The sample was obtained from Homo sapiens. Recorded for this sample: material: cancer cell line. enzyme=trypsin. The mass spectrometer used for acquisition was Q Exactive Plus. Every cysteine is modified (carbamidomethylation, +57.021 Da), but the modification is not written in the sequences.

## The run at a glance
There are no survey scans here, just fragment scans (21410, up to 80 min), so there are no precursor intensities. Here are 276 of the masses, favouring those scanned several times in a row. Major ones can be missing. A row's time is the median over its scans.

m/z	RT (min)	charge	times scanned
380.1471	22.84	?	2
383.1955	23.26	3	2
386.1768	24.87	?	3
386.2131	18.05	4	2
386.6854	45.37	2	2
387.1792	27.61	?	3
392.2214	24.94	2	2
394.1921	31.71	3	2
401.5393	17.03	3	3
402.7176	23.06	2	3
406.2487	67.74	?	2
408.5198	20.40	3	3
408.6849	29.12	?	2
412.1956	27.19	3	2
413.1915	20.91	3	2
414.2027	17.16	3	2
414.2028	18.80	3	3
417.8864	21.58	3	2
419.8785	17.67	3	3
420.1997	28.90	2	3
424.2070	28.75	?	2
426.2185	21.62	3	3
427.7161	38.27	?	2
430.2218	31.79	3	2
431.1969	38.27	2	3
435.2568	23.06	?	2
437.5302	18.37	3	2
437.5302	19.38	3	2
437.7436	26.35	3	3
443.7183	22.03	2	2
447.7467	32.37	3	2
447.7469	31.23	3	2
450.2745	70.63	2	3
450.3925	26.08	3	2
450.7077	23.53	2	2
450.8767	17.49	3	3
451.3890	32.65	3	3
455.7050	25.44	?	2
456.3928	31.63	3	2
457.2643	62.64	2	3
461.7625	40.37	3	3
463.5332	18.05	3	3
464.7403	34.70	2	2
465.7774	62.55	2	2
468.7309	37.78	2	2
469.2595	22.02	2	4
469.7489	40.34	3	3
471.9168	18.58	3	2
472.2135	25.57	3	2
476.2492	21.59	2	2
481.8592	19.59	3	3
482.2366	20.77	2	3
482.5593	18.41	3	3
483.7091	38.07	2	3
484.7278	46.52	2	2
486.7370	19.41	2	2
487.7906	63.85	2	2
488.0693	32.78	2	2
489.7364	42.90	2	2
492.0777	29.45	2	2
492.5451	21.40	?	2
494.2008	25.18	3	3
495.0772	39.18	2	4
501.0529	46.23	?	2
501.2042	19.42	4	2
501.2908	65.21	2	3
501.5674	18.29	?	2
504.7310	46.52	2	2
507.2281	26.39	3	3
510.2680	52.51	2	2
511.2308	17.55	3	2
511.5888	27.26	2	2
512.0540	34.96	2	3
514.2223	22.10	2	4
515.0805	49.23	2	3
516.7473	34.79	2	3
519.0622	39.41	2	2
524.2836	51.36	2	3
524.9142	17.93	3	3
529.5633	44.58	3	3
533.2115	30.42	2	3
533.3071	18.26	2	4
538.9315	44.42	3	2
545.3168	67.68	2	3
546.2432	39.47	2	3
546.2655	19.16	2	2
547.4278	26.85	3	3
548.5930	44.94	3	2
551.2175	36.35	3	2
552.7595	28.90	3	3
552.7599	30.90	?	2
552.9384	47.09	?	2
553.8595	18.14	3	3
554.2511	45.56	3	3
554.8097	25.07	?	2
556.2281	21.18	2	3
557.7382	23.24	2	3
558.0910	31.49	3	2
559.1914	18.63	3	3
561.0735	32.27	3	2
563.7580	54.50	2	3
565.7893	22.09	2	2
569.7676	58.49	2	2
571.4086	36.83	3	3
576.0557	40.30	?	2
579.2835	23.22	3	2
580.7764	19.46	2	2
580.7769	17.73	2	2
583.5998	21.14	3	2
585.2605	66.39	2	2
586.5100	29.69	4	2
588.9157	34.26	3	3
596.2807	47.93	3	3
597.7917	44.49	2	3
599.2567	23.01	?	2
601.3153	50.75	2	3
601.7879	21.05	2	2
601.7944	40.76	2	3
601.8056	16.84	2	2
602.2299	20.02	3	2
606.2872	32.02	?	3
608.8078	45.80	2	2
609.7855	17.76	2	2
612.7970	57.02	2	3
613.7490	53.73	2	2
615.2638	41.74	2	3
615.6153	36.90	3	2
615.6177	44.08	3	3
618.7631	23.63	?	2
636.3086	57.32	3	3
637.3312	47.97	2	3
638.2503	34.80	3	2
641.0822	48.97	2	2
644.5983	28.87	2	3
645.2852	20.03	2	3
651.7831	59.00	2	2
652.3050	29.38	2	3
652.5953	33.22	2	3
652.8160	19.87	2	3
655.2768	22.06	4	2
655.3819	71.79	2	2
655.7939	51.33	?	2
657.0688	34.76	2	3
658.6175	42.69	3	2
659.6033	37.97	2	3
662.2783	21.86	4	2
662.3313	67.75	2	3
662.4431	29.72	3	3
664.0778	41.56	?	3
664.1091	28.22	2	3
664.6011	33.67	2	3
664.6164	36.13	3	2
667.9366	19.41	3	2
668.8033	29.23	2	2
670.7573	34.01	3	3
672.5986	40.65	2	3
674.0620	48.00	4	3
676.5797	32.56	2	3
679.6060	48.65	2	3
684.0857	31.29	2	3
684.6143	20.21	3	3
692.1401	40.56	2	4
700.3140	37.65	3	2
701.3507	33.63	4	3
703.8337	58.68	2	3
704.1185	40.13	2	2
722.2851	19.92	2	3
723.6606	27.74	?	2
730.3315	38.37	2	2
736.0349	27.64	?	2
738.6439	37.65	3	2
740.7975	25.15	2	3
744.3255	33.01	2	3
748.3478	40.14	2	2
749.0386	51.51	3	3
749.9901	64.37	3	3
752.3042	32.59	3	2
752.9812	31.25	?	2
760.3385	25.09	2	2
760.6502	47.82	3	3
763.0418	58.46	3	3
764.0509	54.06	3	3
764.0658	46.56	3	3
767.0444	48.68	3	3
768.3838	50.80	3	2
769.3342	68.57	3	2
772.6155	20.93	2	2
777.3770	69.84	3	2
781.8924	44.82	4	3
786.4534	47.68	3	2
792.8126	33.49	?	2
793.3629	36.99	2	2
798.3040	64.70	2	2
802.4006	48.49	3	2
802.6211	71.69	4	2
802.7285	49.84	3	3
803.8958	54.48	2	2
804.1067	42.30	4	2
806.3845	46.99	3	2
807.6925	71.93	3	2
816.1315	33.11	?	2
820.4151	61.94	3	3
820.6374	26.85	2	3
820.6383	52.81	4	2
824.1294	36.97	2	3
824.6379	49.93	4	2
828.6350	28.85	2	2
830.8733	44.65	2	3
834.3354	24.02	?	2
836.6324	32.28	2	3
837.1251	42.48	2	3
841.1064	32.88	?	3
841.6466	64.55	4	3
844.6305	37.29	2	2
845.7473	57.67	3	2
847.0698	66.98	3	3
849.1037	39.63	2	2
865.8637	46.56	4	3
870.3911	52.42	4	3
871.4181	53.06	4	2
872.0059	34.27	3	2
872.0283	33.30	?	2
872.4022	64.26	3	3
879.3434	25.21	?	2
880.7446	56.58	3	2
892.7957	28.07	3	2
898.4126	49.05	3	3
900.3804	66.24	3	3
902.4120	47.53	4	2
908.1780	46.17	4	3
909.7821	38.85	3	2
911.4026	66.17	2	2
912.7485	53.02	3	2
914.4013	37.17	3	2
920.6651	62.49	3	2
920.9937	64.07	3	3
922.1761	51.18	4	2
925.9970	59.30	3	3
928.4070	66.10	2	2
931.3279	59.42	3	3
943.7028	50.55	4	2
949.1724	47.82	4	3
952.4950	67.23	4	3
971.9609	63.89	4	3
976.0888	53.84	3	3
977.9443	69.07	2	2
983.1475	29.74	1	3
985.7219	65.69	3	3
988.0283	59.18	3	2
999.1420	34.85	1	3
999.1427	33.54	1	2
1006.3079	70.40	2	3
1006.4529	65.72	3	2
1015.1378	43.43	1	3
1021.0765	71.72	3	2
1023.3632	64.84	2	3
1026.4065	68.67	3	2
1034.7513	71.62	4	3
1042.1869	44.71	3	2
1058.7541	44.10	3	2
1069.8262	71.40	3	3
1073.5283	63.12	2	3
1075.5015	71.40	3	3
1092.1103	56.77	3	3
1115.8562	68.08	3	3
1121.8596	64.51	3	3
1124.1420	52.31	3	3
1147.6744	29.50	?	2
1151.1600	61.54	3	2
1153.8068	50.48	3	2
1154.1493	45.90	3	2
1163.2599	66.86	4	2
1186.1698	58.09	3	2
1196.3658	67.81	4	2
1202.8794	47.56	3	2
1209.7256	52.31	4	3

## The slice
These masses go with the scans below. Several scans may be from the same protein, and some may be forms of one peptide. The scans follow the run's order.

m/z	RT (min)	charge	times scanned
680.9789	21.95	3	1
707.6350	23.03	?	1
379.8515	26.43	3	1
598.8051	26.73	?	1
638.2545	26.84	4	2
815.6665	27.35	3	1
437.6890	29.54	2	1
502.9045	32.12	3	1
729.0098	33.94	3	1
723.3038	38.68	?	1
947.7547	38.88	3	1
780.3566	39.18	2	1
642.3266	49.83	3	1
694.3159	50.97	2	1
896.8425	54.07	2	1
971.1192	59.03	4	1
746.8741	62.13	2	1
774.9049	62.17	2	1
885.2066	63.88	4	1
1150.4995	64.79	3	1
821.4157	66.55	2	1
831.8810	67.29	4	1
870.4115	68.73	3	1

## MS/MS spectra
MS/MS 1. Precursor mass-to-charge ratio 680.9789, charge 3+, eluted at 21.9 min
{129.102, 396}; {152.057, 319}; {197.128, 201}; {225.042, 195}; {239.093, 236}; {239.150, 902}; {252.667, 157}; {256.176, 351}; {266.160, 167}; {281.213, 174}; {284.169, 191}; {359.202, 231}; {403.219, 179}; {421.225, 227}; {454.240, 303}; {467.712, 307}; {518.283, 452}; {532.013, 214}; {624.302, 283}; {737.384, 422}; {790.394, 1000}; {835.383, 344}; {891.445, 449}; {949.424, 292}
Ranking:
  VRPSS(ph)DLNNSTGQSPHHK (uncertain, 55%)
  VRPS(ph)SDLNNSTGQSPHHK (uncertain, 45%)
Source protein: MAP/microtubule affinity-regulating kinase 3 (MARK3, P27448)
Peak labels (first sequence):
* 284.169 = y2 +HK
* 421.225 = y3 +H
* 518.283 = y4 +P
* 790.394 = y7 +GQS
* 891.445 = y8 +T
* 256.176 = b2 +VR
* 835.383 = b7
* 949.424 = b8 +N
* 129.102 = y1-H2O
* 266.160 = y2-H2O
* 403.219 = y3-H2O
* 239.150 = b2-NH3
* 624.302 = b6-H3PO4
* 737.384 = b7-H3PO4

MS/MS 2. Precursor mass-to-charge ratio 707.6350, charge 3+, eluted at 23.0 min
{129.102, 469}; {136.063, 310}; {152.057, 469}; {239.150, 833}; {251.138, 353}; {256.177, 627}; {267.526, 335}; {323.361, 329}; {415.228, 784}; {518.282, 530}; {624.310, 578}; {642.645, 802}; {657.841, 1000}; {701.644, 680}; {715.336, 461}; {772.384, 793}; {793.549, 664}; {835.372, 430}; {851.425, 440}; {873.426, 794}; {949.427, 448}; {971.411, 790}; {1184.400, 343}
Ranking:
  VRPSS(ph)DLNNSTGQS(ph)PHHK (uncertain, 55%)
  VRPS(ph)SDLNNSTGQS(ph)PHHK (outside chance, 35%)
Source protein: MAP/microtubule affinity-regulating kinase 3 (MARK3, P27448)
Peak labels (first sequence):
* 518.282 = y4
* 971.411 = y8
* 256.177 = b2 +VR
* 835.372 = b7
* 949.427 = b8 +N
* 129.102 = y1-H2O
* 772.384 = y7-H3PO4
* 873.426 = y8-H3PO4
* 239.150 = b2-NH3
* 624.310 = b6-H3PO4

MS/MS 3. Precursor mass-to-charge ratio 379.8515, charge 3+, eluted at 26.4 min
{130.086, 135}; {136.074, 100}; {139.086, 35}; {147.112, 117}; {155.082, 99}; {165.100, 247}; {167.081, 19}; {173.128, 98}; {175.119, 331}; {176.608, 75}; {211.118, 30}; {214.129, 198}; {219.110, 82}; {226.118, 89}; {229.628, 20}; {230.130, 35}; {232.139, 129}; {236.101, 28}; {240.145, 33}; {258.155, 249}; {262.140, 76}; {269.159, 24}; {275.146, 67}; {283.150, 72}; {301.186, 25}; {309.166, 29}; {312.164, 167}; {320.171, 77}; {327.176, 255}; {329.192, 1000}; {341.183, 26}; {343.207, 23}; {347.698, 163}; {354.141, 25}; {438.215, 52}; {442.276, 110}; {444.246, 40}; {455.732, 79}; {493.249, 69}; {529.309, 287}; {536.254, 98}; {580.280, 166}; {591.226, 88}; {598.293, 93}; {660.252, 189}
Ranking:
  RTS(ph)PSSLPGR (probable, 90%)
Source protein: Transmembrane protein 201 (TMEM201, Q5SNT2)
Peak labels:
* 175.119 = y1 +R
* 232.139 = y2 +G
* 329.192 = y3 +P
* 165.100 = y3^2
* 442.276 = y4 +L
* 529.309 = y5 +S
* 258.155 = b2 +RT
* 214.129 = y2-H2O
* 312.164 = y3-NH3
* 240.145 = b2-H2O
* 327.176 = b3-H3PO4
* 591.226 = b5-H2O
* 598.293 = b6-H3PO4
* 155.082 = PG internal

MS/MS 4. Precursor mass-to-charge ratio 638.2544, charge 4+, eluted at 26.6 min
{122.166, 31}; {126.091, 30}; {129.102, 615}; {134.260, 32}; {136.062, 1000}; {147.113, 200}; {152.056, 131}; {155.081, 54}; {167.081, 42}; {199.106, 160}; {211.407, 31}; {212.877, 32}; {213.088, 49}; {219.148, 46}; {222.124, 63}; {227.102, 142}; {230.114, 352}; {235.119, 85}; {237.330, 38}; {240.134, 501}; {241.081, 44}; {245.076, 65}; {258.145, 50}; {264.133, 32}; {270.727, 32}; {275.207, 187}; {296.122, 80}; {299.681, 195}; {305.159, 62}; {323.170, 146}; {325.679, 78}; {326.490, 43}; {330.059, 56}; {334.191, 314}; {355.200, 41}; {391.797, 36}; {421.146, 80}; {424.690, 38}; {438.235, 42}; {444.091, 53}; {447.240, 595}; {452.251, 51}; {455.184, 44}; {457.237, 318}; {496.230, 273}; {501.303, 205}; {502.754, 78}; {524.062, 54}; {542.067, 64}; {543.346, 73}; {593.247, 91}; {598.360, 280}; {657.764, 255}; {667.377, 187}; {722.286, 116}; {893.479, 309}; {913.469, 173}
Ranking: unknown

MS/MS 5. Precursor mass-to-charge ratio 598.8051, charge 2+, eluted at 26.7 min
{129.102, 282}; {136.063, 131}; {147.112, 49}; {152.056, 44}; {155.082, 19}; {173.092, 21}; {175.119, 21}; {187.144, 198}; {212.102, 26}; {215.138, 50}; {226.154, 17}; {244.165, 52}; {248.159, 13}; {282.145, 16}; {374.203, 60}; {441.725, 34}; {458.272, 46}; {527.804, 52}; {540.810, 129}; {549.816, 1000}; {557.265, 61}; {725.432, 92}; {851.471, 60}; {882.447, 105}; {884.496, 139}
Ranking:
  TISRPAVGS(ph)TK (probable, 95%)
Source protein: Proto-oncogene vav (VAV1, P15498)
Peak labels:
* 147.112 = y1 +K
* 248.159 = y2 +T
* 215.138 = b2 +TI
* 458.272 = b4 +SR
* 725.432 = b7 +PAV
* 129.102 = y1-H2O
* 374.203 = y4-H3PO4
* 884.496 = y9-H3PO4
* 851.471 = b9-H3PO4
* 187.144 = a2
* 549.816 = parent-H3PO4^2

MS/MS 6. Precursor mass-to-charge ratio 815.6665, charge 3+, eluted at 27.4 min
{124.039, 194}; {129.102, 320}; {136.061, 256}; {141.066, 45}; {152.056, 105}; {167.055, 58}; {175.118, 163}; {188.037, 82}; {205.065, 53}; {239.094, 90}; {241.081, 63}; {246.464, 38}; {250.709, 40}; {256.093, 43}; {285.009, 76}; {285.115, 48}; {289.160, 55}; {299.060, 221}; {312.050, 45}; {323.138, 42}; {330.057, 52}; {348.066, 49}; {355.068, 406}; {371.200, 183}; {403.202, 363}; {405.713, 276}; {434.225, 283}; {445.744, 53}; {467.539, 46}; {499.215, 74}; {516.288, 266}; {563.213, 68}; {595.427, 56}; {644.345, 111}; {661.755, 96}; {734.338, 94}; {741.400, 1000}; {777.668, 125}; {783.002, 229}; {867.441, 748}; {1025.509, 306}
Ranking:
  GM(ox)KDDKEEEEDGTGS(ph)PQLNNR (secure, 99%)
Source protein: Beta-arrestin-1 (ARRB1, P49407)
Peak labels:
* 175.118 = y1 +R
* 289.160 = y2 +N
* 403.202 = y3 +N
* 516.288 = y4 +L
* 644.345 = y5 +Q
* 741.400 = y6 +P
* 371.200 = y6^2
* 205.065 = b2 +GM(ox)
* 563.213 = b5 +KDD
* 661.755 = b11^2
* 405.713 = y7-H3PO4^2
* 867.441 = y8-H3PO4
* 434.225 = y8-H3PO4^2
* 1025.509 = y10-H3PO4
* 141.066 = b2-CH4SO
* 499.215 = b5-CH4SO
* 783.002 = parent-H3PO4^3

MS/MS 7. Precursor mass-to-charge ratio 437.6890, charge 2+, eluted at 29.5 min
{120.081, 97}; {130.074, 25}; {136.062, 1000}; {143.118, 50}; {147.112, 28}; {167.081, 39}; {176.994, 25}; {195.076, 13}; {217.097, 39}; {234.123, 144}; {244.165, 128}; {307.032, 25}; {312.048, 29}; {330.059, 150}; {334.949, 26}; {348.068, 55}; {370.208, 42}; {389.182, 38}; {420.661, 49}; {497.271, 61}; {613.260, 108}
Ranking:
  NFTTS(ph)PK (favoured, 65%)
  NFT(ph)TSPK (outside chance, 20%)
  NFTT(ph)SPK (outside chance, 10%)
Source protein: Ubiquitin carboxyl-terminal hydrolase 4 (USP4, Q13107)
Peak labels (first sequence):
* 147.112 = y1 +K
* 244.165 = y2 +P
* 613.260 = y5 +TTS(ph)
* 234.123 = a2
* 120.081 = imm(F)

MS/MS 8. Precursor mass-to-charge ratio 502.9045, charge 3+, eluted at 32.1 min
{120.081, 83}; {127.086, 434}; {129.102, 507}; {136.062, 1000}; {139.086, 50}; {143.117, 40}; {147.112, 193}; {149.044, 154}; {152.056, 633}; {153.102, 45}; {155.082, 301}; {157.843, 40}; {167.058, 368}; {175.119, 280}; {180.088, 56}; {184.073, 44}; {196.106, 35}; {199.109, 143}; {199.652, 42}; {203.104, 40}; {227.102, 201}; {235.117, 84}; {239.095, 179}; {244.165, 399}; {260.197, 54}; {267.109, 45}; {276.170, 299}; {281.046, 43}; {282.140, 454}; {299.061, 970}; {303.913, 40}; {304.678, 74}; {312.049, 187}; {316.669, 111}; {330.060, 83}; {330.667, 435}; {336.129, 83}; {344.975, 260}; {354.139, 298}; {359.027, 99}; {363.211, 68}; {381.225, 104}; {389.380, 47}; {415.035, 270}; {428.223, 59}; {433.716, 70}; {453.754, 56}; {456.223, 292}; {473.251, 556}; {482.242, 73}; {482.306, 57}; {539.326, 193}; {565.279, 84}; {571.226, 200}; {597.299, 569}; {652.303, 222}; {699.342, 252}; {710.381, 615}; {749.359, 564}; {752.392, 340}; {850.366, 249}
Ranking:
  KFS(ph)QPELSEHPK (secure, 99%)
Source protein: PML-RARA-regulated adapter molecule 1 (PRAM1, Q96QH2)
Peak labels:
* 147.112 = y1 +K
* 244.165 = y2 +P
* 381.225 = y3 +H
* 597.299 = y5 +SE
* 710.381 = y6 +L
* 276.170 = b2 +KF
* 571.226 = b4 +S(ph)Q
* 129.102 = y1-H2O
* 363.211 = y3-H2O
* 473.251 = b4-H3PO4
* 699.342 = b6-H3PO4
* 336.129 = SEH-H2O internal
* 354.139 = SEH internal
* 120.081 = imm(F)

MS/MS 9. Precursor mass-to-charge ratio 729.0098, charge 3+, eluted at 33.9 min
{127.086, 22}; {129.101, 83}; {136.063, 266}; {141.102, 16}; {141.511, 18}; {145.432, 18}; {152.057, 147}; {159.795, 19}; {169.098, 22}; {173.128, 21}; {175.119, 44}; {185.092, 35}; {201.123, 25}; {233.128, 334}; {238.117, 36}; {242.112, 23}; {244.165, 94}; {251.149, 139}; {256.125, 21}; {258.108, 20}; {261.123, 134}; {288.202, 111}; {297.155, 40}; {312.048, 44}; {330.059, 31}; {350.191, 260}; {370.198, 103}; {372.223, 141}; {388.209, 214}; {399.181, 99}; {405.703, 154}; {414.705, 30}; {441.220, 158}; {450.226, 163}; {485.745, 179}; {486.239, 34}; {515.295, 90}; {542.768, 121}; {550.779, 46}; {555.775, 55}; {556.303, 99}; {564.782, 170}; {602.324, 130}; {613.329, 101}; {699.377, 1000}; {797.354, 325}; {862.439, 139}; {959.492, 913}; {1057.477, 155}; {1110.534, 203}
Ranking:
  LHHPAQGSAAGTPYPSSAS(ph)LR (uncertain, 55%)
  LHHPAQGSAAGTPYPSS(ph)ASLR (uncertain, 40%)
  LHHPAQGSAAGTPYPS(ph)SASLR (outside chance, 5%)
Source protein: Protein diaphanous homolog 3 (DIAPH3, Q9NSV4)
Peak labels (first sequence):
* 175.119 = y1 +R
* 288.202 = y2 +L
* 797.354 = y7
* 399.181 = y7^2
* 1057.477 = y9 +PY
* 251.149 = b2 +LH
* 388.209 = b3 +H
* 556.303 = b5 +PA
* 414.705 = b8^2 +QGS
* 450.226 = b9^2 +A
* 485.745 = b10^2 +A
* 564.782 = b12^2 +GT
* 515.295 = y5-H3PO4
* 602.324 = y6-H3PO4
* 699.377 = y7-H3PO4
* 350.191 = y7-H3PO4^2
* 862.439 = y8-H3PO4
* 959.492 = y9-H3PO4
* 370.198 = b3-H2O
* 405.703 = b8-H2O^2
* 441.220 = b9-H2O^2
* 1110.534 = b12-H2O
* 555.775 = b12-H2O^2
* 141.102 = PA-CO internal
* 169.098 = PA internal
* 185.092 = PS internal
* 233.128 = PY-CO internal
* 261.123 = PY internal
* 297.155 = PAQ internal

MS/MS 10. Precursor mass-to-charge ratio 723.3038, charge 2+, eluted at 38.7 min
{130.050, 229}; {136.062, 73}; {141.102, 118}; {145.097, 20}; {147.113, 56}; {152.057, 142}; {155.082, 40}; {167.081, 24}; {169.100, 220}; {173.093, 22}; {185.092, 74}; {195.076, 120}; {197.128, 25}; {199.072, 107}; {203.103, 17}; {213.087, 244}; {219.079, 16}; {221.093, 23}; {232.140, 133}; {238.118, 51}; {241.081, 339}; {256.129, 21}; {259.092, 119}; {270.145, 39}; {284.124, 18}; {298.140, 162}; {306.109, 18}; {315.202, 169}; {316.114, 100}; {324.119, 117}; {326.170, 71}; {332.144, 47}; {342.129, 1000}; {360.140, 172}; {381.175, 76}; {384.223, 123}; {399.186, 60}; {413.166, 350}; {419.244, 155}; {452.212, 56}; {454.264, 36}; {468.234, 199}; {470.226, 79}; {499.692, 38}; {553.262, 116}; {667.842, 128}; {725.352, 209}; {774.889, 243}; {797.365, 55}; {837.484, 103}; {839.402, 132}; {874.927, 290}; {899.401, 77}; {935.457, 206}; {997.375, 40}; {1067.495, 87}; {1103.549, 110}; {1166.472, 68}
Ranking:
  EAPDNVVMFS(ph)EK (probable, 90%)
Source protein: Tumor necrosis factor receptor superfamily member EDAR (EDAR, Q9UNE0)
Peak labels:
* 147.113 = y1 +K
* 298.140 = b3 +EAP
* 413.166 = b4 +D
* 725.352 = b7 +NVV
* 935.457 = y8-H3PO4
* 468.234 = y8-H3PO4^2
* 173.093 = a2
* 270.145 = a3

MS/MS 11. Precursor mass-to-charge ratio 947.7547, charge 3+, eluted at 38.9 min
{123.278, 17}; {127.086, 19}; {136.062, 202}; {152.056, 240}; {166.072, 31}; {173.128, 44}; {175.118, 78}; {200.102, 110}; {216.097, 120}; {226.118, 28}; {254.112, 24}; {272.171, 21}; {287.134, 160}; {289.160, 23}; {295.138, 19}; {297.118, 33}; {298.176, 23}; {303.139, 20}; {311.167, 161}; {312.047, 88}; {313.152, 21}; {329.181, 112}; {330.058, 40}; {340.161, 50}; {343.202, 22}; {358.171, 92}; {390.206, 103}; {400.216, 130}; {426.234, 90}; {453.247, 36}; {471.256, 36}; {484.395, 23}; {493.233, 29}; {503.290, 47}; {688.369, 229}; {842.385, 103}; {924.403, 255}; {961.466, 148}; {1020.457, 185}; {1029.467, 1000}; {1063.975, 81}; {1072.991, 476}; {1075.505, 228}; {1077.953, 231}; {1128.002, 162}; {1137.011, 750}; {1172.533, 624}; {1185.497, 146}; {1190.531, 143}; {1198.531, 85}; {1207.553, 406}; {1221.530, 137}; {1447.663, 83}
Ranking:
  LSQAAGASPLS(ph)ESDKEDNGSEGQLTNR (uncertain, 60%)
  LSQAAGASPLSES(ph)DKEDNGSEGQLTNR (uncertain, 40%)
Source protein: Kinesin-like protein KIF26B (KIF26B, Q2KJY2)
Peak labels (first sequence):
* 175.118 = y1 +R
* 289.160 = y2 +N
* 390.206 = y3 +T
* 503.290 = y4 +L
* 688.369 = y6 +GQ
* 961.466 = y9 +GSE
* 1075.505 = y10 +N
* 1190.531 = y11 +D
* 1447.663 = y13 +KE
* 329.181 = b3 +LSQ
* 400.216 = b4 +A
* 471.256 = b5 +A
* 924.403 = y17-H3PO4^2
* 1029.467 = y19-H3PO4^2
* 1072.991 = y20-H3PO4^2
* 1137.011 = y22-H3PO4^2
* 311.167 = b3-H2O
* 453.247 = b5-H2O
* 173.128 = a2
* 200.102 = QA internal
* 216.097 = SQ internal
* 287.134 = SQA internal
* 298.176 = SPL internal
* 358.171 = SQAA internal

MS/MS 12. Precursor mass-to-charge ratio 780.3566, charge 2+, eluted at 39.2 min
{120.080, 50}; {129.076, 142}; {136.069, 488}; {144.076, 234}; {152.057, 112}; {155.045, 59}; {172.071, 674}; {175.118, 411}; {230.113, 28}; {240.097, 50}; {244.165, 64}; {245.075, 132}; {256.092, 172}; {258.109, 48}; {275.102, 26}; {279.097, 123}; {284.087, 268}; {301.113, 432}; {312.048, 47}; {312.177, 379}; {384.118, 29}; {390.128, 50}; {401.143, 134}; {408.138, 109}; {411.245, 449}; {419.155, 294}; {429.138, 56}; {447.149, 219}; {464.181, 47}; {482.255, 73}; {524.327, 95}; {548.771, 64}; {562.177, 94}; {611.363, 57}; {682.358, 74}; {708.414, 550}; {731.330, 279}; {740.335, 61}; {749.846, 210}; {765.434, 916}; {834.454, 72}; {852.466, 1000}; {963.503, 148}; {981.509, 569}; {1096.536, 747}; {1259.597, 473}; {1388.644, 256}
Ranking: not identified

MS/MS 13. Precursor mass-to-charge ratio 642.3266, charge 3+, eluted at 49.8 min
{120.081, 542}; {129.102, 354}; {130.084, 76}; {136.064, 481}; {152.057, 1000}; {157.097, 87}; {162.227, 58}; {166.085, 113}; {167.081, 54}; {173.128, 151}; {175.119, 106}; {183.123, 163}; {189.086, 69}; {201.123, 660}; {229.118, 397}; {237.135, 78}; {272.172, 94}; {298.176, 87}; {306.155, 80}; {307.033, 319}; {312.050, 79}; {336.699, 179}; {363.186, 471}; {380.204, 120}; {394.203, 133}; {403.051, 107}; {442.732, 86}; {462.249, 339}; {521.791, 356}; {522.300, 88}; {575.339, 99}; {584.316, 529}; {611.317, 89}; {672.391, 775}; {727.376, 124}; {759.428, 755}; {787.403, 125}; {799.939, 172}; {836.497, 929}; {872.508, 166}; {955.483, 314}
Ranking:
  VETKYS(ph)PPAISPLVSEK (probable, 95%)
Source protein: Ubiquitin carboxyl-terminal hydrolase 10 (USP10, Q14694)
Peak labels:
* 363.186 = y3 +SEK
* 462.249 = y4 +V
* 575.339 = y5 +L
* 672.391 = y6 +P
* 336.699 = y6^2
* 759.428 = y7 +S
* 872.508 = y8 +I
* 229.118 = b2 +VE
* 129.102 = y1-H2O
* 130.084 = y1-NH3
* 799.939 = y15-H3PO4^2
* 787.403 = b7-H3PO4
* 394.203 = b7-H3PO4^2
* 442.732 = b8-H3PO4^2
* 955.483 = b9-H3PO4
* 201.123 = a2
* 298.176 = ISP internal

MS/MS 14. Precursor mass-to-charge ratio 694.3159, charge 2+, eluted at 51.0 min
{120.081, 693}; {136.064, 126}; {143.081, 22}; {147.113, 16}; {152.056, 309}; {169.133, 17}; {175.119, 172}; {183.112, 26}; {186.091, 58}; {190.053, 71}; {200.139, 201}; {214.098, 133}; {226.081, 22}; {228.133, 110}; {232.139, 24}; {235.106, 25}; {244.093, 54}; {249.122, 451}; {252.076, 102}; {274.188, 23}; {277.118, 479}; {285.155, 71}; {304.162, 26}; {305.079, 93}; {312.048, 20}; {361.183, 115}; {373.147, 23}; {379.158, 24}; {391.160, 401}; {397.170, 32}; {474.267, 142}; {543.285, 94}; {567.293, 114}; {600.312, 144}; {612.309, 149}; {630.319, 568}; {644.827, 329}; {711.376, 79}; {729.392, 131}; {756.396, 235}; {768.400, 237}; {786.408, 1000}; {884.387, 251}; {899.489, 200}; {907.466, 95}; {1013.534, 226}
Ranking:
  FENLGVSS(ph)LGER (probable, 90%)
  FENLGVS(ph)SLGER (outside chance, 10%)
Source protein: Deoxynucleoside triphosphate triphosphohydrolase SAMHD1 (SAMHD1, Q9Y3Z3)
Peak labels (first sequence):
* 175.119 = y1 +R
* 304.162 = y2 +E
* 361.183 = y3 +G
* 474.267 = y4 +L
* 884.387 = y8
* 277.118 = b2 +FE
* 391.160 = b3 +N
* 543.285 = y5-H3PO4
* 630.319 = y6-H3PO4
* 729.392 = y7-H3PO4
* 786.408 = y8-H3PO4
* 899.489 = y9-H3PO4
* 1013.534 = y10-H3PO4
* 373.147 = b3-H2O
* 249.122 = a2
* 200.139 = NL-CO internal
* 226.081 = EN-H2O internal
* 228.133 = NL internal
* 244.093 = EN internal
* 285.155 = NLG internal
* 120.081 = imm(F)

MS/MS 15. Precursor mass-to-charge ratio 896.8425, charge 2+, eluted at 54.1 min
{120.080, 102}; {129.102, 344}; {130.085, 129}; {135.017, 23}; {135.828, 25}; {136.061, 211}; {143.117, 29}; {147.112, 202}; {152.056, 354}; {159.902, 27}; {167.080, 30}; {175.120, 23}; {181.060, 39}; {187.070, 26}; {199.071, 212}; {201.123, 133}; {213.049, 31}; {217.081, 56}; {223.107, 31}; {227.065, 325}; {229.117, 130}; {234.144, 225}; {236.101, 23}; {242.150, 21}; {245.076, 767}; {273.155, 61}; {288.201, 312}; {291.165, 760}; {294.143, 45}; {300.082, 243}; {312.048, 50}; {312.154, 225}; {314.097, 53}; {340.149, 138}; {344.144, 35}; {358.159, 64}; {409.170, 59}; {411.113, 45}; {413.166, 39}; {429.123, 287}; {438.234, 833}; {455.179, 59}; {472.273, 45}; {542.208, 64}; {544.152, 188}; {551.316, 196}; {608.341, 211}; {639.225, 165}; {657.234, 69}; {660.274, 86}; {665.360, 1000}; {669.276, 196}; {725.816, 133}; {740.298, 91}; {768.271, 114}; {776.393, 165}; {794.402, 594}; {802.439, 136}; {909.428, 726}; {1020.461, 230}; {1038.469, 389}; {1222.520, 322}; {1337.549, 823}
Ranking:
  EDIDS(ph)DEDEGGLFGSK (secure, 99%)
Source protein: U3 small nucleolar ribonucleoprotein protein MPP10 (MPHOSPH10, O00566)
Peak labels:
* 147.112 = y1 +K
* 234.144 = y2 +S
* 291.165 = y3 +G
* 438.234 = y4 +F
* 551.316 = y5 +L
* 608.341 = y6 +G
* 665.360 = y7 +G
* 794.402 = y8 +E
* 909.428 = y9 +D
* 1038.469 = y10 +E
* 245.076 = b2 +ED
* 358.159 = b3 +I
* 129.102 = y1-H2O
* 130.085 = y1-NH3
* 273.155 = y3-H2O
* 776.393 = y8-H2O
* 1020.461 = y10-H2O
* 1222.520 = y12-H3PO4
* 1337.549 = y13-H3PO4
* 669.276 = y13-H3PO4^2
* 725.816 = y14-H3PO4^2
* 227.065 = b2-H2O
* 340.149 = b3-H2O
* 455.179 = b4-H2O
* 542.208 = b5-H3PO4
* 657.234 = b6-H3PO4
* 217.081 = a2
* 187.070 = EG internal
* 201.123 = DI-CO internal
* 229.117 = DI internal
* 344.144 = DID internal
* 120.080 = imm(F)

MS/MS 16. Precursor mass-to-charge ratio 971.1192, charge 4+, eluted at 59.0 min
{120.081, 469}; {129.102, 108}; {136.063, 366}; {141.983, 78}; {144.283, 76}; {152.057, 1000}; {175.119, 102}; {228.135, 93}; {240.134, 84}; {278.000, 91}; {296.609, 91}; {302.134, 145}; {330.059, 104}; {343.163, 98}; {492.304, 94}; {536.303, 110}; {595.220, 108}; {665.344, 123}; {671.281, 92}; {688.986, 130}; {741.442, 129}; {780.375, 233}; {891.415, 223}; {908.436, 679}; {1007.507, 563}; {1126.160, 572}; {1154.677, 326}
Ranking:
  SDVQEES(ph)EGSDTDDNKDS(ph)AAFEDNEVQDEFLEK (outside chance, 15%)
  SDVQEES(ph)EGS(ph)DTDDNKDSAAFEDNEVQDEFLEK (outside chance, 10%)
  SDVQEESEGS(ph)DTDDNKDS(ph)AAFEDNEVQDEFLEK (outside chance, 10%)
  SDVQEES(ph)EGSDT(ph)DDNKDSAAFEDNEVQDEFLEK (outside chance, 5%)
  anything else (uncertain, 60%)
Source protein: Tyrosine-protein kinase BAZ1B (BAZ1B, Q9UIG0), if the peptide is right
Peak labels (first sequence):
* 536.303 = y4
* 665.344 = y5 +E
* 780.375 = y6 +D
* 908.436 = y7 +Q
* 1007.507 = y8 +V
* 302.134 = b3 +SDV
* 129.102 = y1-H2O
* 891.415 = y7-NH3
* 228.135 = VQ internal
* 343.163 = DVQ internal
* 120.081 = imm(F)

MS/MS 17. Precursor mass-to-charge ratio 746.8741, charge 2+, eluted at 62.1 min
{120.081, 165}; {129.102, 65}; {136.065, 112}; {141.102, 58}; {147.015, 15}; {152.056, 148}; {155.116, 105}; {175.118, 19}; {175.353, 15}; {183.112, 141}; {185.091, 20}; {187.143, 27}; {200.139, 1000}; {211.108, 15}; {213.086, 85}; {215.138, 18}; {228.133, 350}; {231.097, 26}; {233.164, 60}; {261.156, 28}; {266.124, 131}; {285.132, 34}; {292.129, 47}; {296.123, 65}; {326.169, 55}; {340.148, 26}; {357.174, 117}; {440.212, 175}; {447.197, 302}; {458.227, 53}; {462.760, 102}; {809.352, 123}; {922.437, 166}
Ranking: unknown

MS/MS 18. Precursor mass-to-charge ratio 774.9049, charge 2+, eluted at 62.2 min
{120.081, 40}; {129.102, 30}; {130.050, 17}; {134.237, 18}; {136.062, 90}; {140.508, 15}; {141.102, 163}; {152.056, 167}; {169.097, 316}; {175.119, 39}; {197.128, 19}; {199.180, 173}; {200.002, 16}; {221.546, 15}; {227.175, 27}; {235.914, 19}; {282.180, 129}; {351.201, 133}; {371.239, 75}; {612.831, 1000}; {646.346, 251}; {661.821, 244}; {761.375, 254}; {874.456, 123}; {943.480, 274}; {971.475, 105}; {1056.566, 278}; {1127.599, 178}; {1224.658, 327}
Ranking:
  LIPALS(ph)LDTSSPVR (secure, 99%)
Source protein: Kinesin-like protein KIF26B (KIF26B, Q2KJY2)
Peak labels:
* 175.119 = y1 +R
* 371.239 = y3 +PV
* 646.346 = y6 +TSS
* 761.375 = y7 +D
* 874.456 = y8 +L
* 661.821 = y12^2
* 227.175 = b2 +LI
* 943.480 = y9-H3PO4
* 1056.566 = y10-H3PO4
* 1127.599 = y11-H3PO4
* 1224.658 = y12-H3PO4
* 612.831 = y12-H3PO4^2
* 199.180 = a2
* 141.102 = PA-CO internal
* 169.097 = PA internal
* 197.128 = PV internal
* 282.180 = IPA internal

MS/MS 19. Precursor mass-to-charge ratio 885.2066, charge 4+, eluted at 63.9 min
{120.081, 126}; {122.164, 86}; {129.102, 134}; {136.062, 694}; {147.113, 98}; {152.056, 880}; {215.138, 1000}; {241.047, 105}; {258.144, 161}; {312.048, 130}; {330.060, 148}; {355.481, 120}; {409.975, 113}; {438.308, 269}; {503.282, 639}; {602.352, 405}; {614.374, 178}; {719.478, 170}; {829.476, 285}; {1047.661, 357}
Ranking:
  KPVLPALTINPTIAEGPS(ph)PTSEGASEANLVDLQK (outside chance, 30%)
  KPVLPALTINPTIAEGPSPTSEGAS(ph)EANLVDLQK (outside chance, 15%)
  KPVLPALTINPT(ph)IAEGPSPTSEGASEANLVDLQK (outside chance, 10%)
  KPVLPALTINPTIAEGPSPTS(ph)EGASEANLVDLQK (outside chance, 5%)
  anything else (uncertain, 40%)
Source protein: Dual specificity mitogen-activated protein kinase kinase 2 (MAP2K2, P36507), if the peptide is right
Peak labels (first sequence):
* 147.113 = y1 +K
* 503.282 = y4 +DLQ
* 602.352 = y5 +V
* 829.476 = y7 +NL
* 438.308 = b4
* 719.478 = b7 +PAL
* 1047.661 = b10 +TIN
* 129.102 = y1-H2O
* 258.144 = y2-NH3
* 614.374 = b12-H2O^2
* 215.138 = LT internal

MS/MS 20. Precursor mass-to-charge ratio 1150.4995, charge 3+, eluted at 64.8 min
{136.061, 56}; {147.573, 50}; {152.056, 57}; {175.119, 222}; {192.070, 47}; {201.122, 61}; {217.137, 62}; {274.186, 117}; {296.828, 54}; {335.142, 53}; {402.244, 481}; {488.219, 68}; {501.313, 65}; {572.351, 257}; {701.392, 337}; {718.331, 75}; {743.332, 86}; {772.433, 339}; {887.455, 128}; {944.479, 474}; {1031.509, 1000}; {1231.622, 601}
Ranking: unidentified

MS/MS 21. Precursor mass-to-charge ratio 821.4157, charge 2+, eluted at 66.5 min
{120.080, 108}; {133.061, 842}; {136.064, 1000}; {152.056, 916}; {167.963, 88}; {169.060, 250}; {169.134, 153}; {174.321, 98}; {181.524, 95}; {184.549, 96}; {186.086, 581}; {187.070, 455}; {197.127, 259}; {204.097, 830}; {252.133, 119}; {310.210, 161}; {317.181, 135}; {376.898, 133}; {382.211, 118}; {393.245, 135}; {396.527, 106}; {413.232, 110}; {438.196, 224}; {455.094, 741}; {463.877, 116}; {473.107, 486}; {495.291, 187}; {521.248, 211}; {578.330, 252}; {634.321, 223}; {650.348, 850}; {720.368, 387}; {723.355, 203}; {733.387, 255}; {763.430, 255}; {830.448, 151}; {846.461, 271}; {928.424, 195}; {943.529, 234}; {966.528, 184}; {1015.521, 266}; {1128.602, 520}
Ranking:
  GQPVLT(ph)PPDQLVIAN (secure, 99%)
Source protein: Protein kinase C alpha type (PRKCA, P17252)
Peak labels:
* 133.061 = y1 +N
* 204.097 = y2 +A
* 317.181 = y3 +I
* 966.528 = y9
* 186.086 = b2 +GQ
* 382.211 = b4 +PV
* 495.291 = b5 +L
* 187.070 = y2-NH3
* 169.060 = b2-NH3
* 578.330 = b6-H3PO4
* 1015.521 = b10-H3PO4
* 1128.602 = b11-H3PO4
* 310.210 = PVL internal
* 438.196 = PPDQ internal
* 650.348 = PPDQLV internal

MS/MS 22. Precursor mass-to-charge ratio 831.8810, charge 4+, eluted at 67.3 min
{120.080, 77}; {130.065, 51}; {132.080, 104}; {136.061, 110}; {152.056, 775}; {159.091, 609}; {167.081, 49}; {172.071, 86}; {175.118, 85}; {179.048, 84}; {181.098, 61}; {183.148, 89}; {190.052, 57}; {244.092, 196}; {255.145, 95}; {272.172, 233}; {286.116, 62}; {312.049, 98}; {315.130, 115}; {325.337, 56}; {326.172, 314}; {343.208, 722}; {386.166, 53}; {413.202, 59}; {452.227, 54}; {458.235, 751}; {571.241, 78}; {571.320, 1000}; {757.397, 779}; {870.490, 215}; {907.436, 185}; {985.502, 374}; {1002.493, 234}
Ranking:
  NEAAS(ph)PGSGGGGGGLGPGAHGYGPSPIDLWLDAPR (uncertain, 45%)
  NEAASPGSGGGGGGLGPGAHGYGPS(ph)PIDLWLDAPR (outside chance, 35%)
  NEAASPGS(ph)GGGGGGLGPGAHGYGPSPIDLWLDAPR (outside chance, 10%)
  anything else (outside chance, 10%)
Source protein: Homeobox protein Hox-A10 (HOXA10, P31260)
Peak labels (first sequence):
* 175.118 = y1 +R
* 272.172 = y2 +P
* 343.208 = y3 +A
* 458.235 = y4 +D
* 571.320 = y5 +L
* 757.397 = y6 +W
* 870.490 = y7 +L
* 985.502 = y8 +D
* 244.092 = b2 +NE
* 315.130 = b3 +A
* 386.166 = b4 +A
* 255.145 = y2-NH3
* 172.071 = GGG internal
* 326.172 = PID internal
* 413.202 = SPID internal
* 159.091 = imm(W)

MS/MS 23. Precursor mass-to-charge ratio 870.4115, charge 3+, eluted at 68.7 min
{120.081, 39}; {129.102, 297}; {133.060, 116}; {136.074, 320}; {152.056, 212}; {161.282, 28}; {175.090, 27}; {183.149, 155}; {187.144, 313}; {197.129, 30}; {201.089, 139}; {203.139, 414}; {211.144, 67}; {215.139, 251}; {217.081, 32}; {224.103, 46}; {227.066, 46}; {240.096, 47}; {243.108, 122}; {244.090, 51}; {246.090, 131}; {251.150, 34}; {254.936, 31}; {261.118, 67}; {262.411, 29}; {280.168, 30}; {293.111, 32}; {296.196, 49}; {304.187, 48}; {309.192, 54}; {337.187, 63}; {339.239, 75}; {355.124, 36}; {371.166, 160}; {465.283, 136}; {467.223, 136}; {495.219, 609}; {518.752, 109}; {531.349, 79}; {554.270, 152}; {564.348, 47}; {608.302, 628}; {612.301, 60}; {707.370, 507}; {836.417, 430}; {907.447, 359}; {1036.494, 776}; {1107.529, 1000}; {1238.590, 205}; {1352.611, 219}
Ranking: unidentified

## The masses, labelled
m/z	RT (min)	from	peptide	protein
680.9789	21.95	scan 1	VRPSS(ph)DLNNSTGQSPHHK (site uncertain)	MARK3
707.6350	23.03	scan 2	VRPSS(ph)DLNNSTGQS(ph)PHHK (site uncertain)	MARK3
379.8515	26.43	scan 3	RTS(ph)PSSLPGR	TMEM201
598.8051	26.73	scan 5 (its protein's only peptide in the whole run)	TISRPAVGS(ph)TK	VAV1 (rests on one peptide)
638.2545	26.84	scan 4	no label	-
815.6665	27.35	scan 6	GM(ox)KDDKEEEEDGTGS(ph)PQLNNR	ARRB1
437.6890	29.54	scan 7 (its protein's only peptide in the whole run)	NFTTS(ph)PK (site uncertain)	USP4 (rests on one peptide)
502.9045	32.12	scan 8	KFS(ph)QPELSEHPK	PRAM1
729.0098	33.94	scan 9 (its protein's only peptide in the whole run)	LHHPAQGSAAGTPYPSSAS(ph)LR (site uncertain)	DIAPH3 (rests on one peptide)
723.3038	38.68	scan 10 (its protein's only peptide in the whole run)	EAPDNVVMFS(ph)EK	EDAR (rests on one peptide)
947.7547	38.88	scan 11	LSQAAGASPLS(ph)ESDKEDNGSEGQLTNR (site uncertain)	KIF26B
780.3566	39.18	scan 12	no label	-
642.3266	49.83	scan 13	VETKYS(ph)PPAISPLVSEK	USP10
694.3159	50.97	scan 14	FENLGVSS(ph)LGER (site uncertain)	SAMHD1
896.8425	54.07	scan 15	EDIDS(ph)DEDEGGLFGSK	MPHOSPH10
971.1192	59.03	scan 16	SDVQEES(ph)EGSDTDDNKDS(ph)AAFEDNEVQDEFLEK (only a guess)	BAZ1B, if the peptide is right
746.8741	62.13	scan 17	no label	-
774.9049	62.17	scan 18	LIPALS(ph)LDTSSPVR	KIF26B
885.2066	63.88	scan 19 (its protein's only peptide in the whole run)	KPVLPALTINPTIAEGPS(ph)PTSEGASEANLVDLQK (only a guess)	MAP2K2, if the peptide is right (rests on one peptide)
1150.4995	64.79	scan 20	no label	-
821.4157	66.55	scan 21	GQPVLT(ph)PPDQLVIAN	PRKCA
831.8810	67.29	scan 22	NEAAS(ph)PGSGGGGGGLGPGAHGYGPSPIDLWLDAPR (site uncertain)	HOXA10
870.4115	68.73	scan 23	no label	-

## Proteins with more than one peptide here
- Scans 11 and 18: 2 peptides of Kinesin-like protein KIF26B (KIF26B, Q2KJY2). These scans cover residues 965-991 and 1948-1961 of its 2108 residues.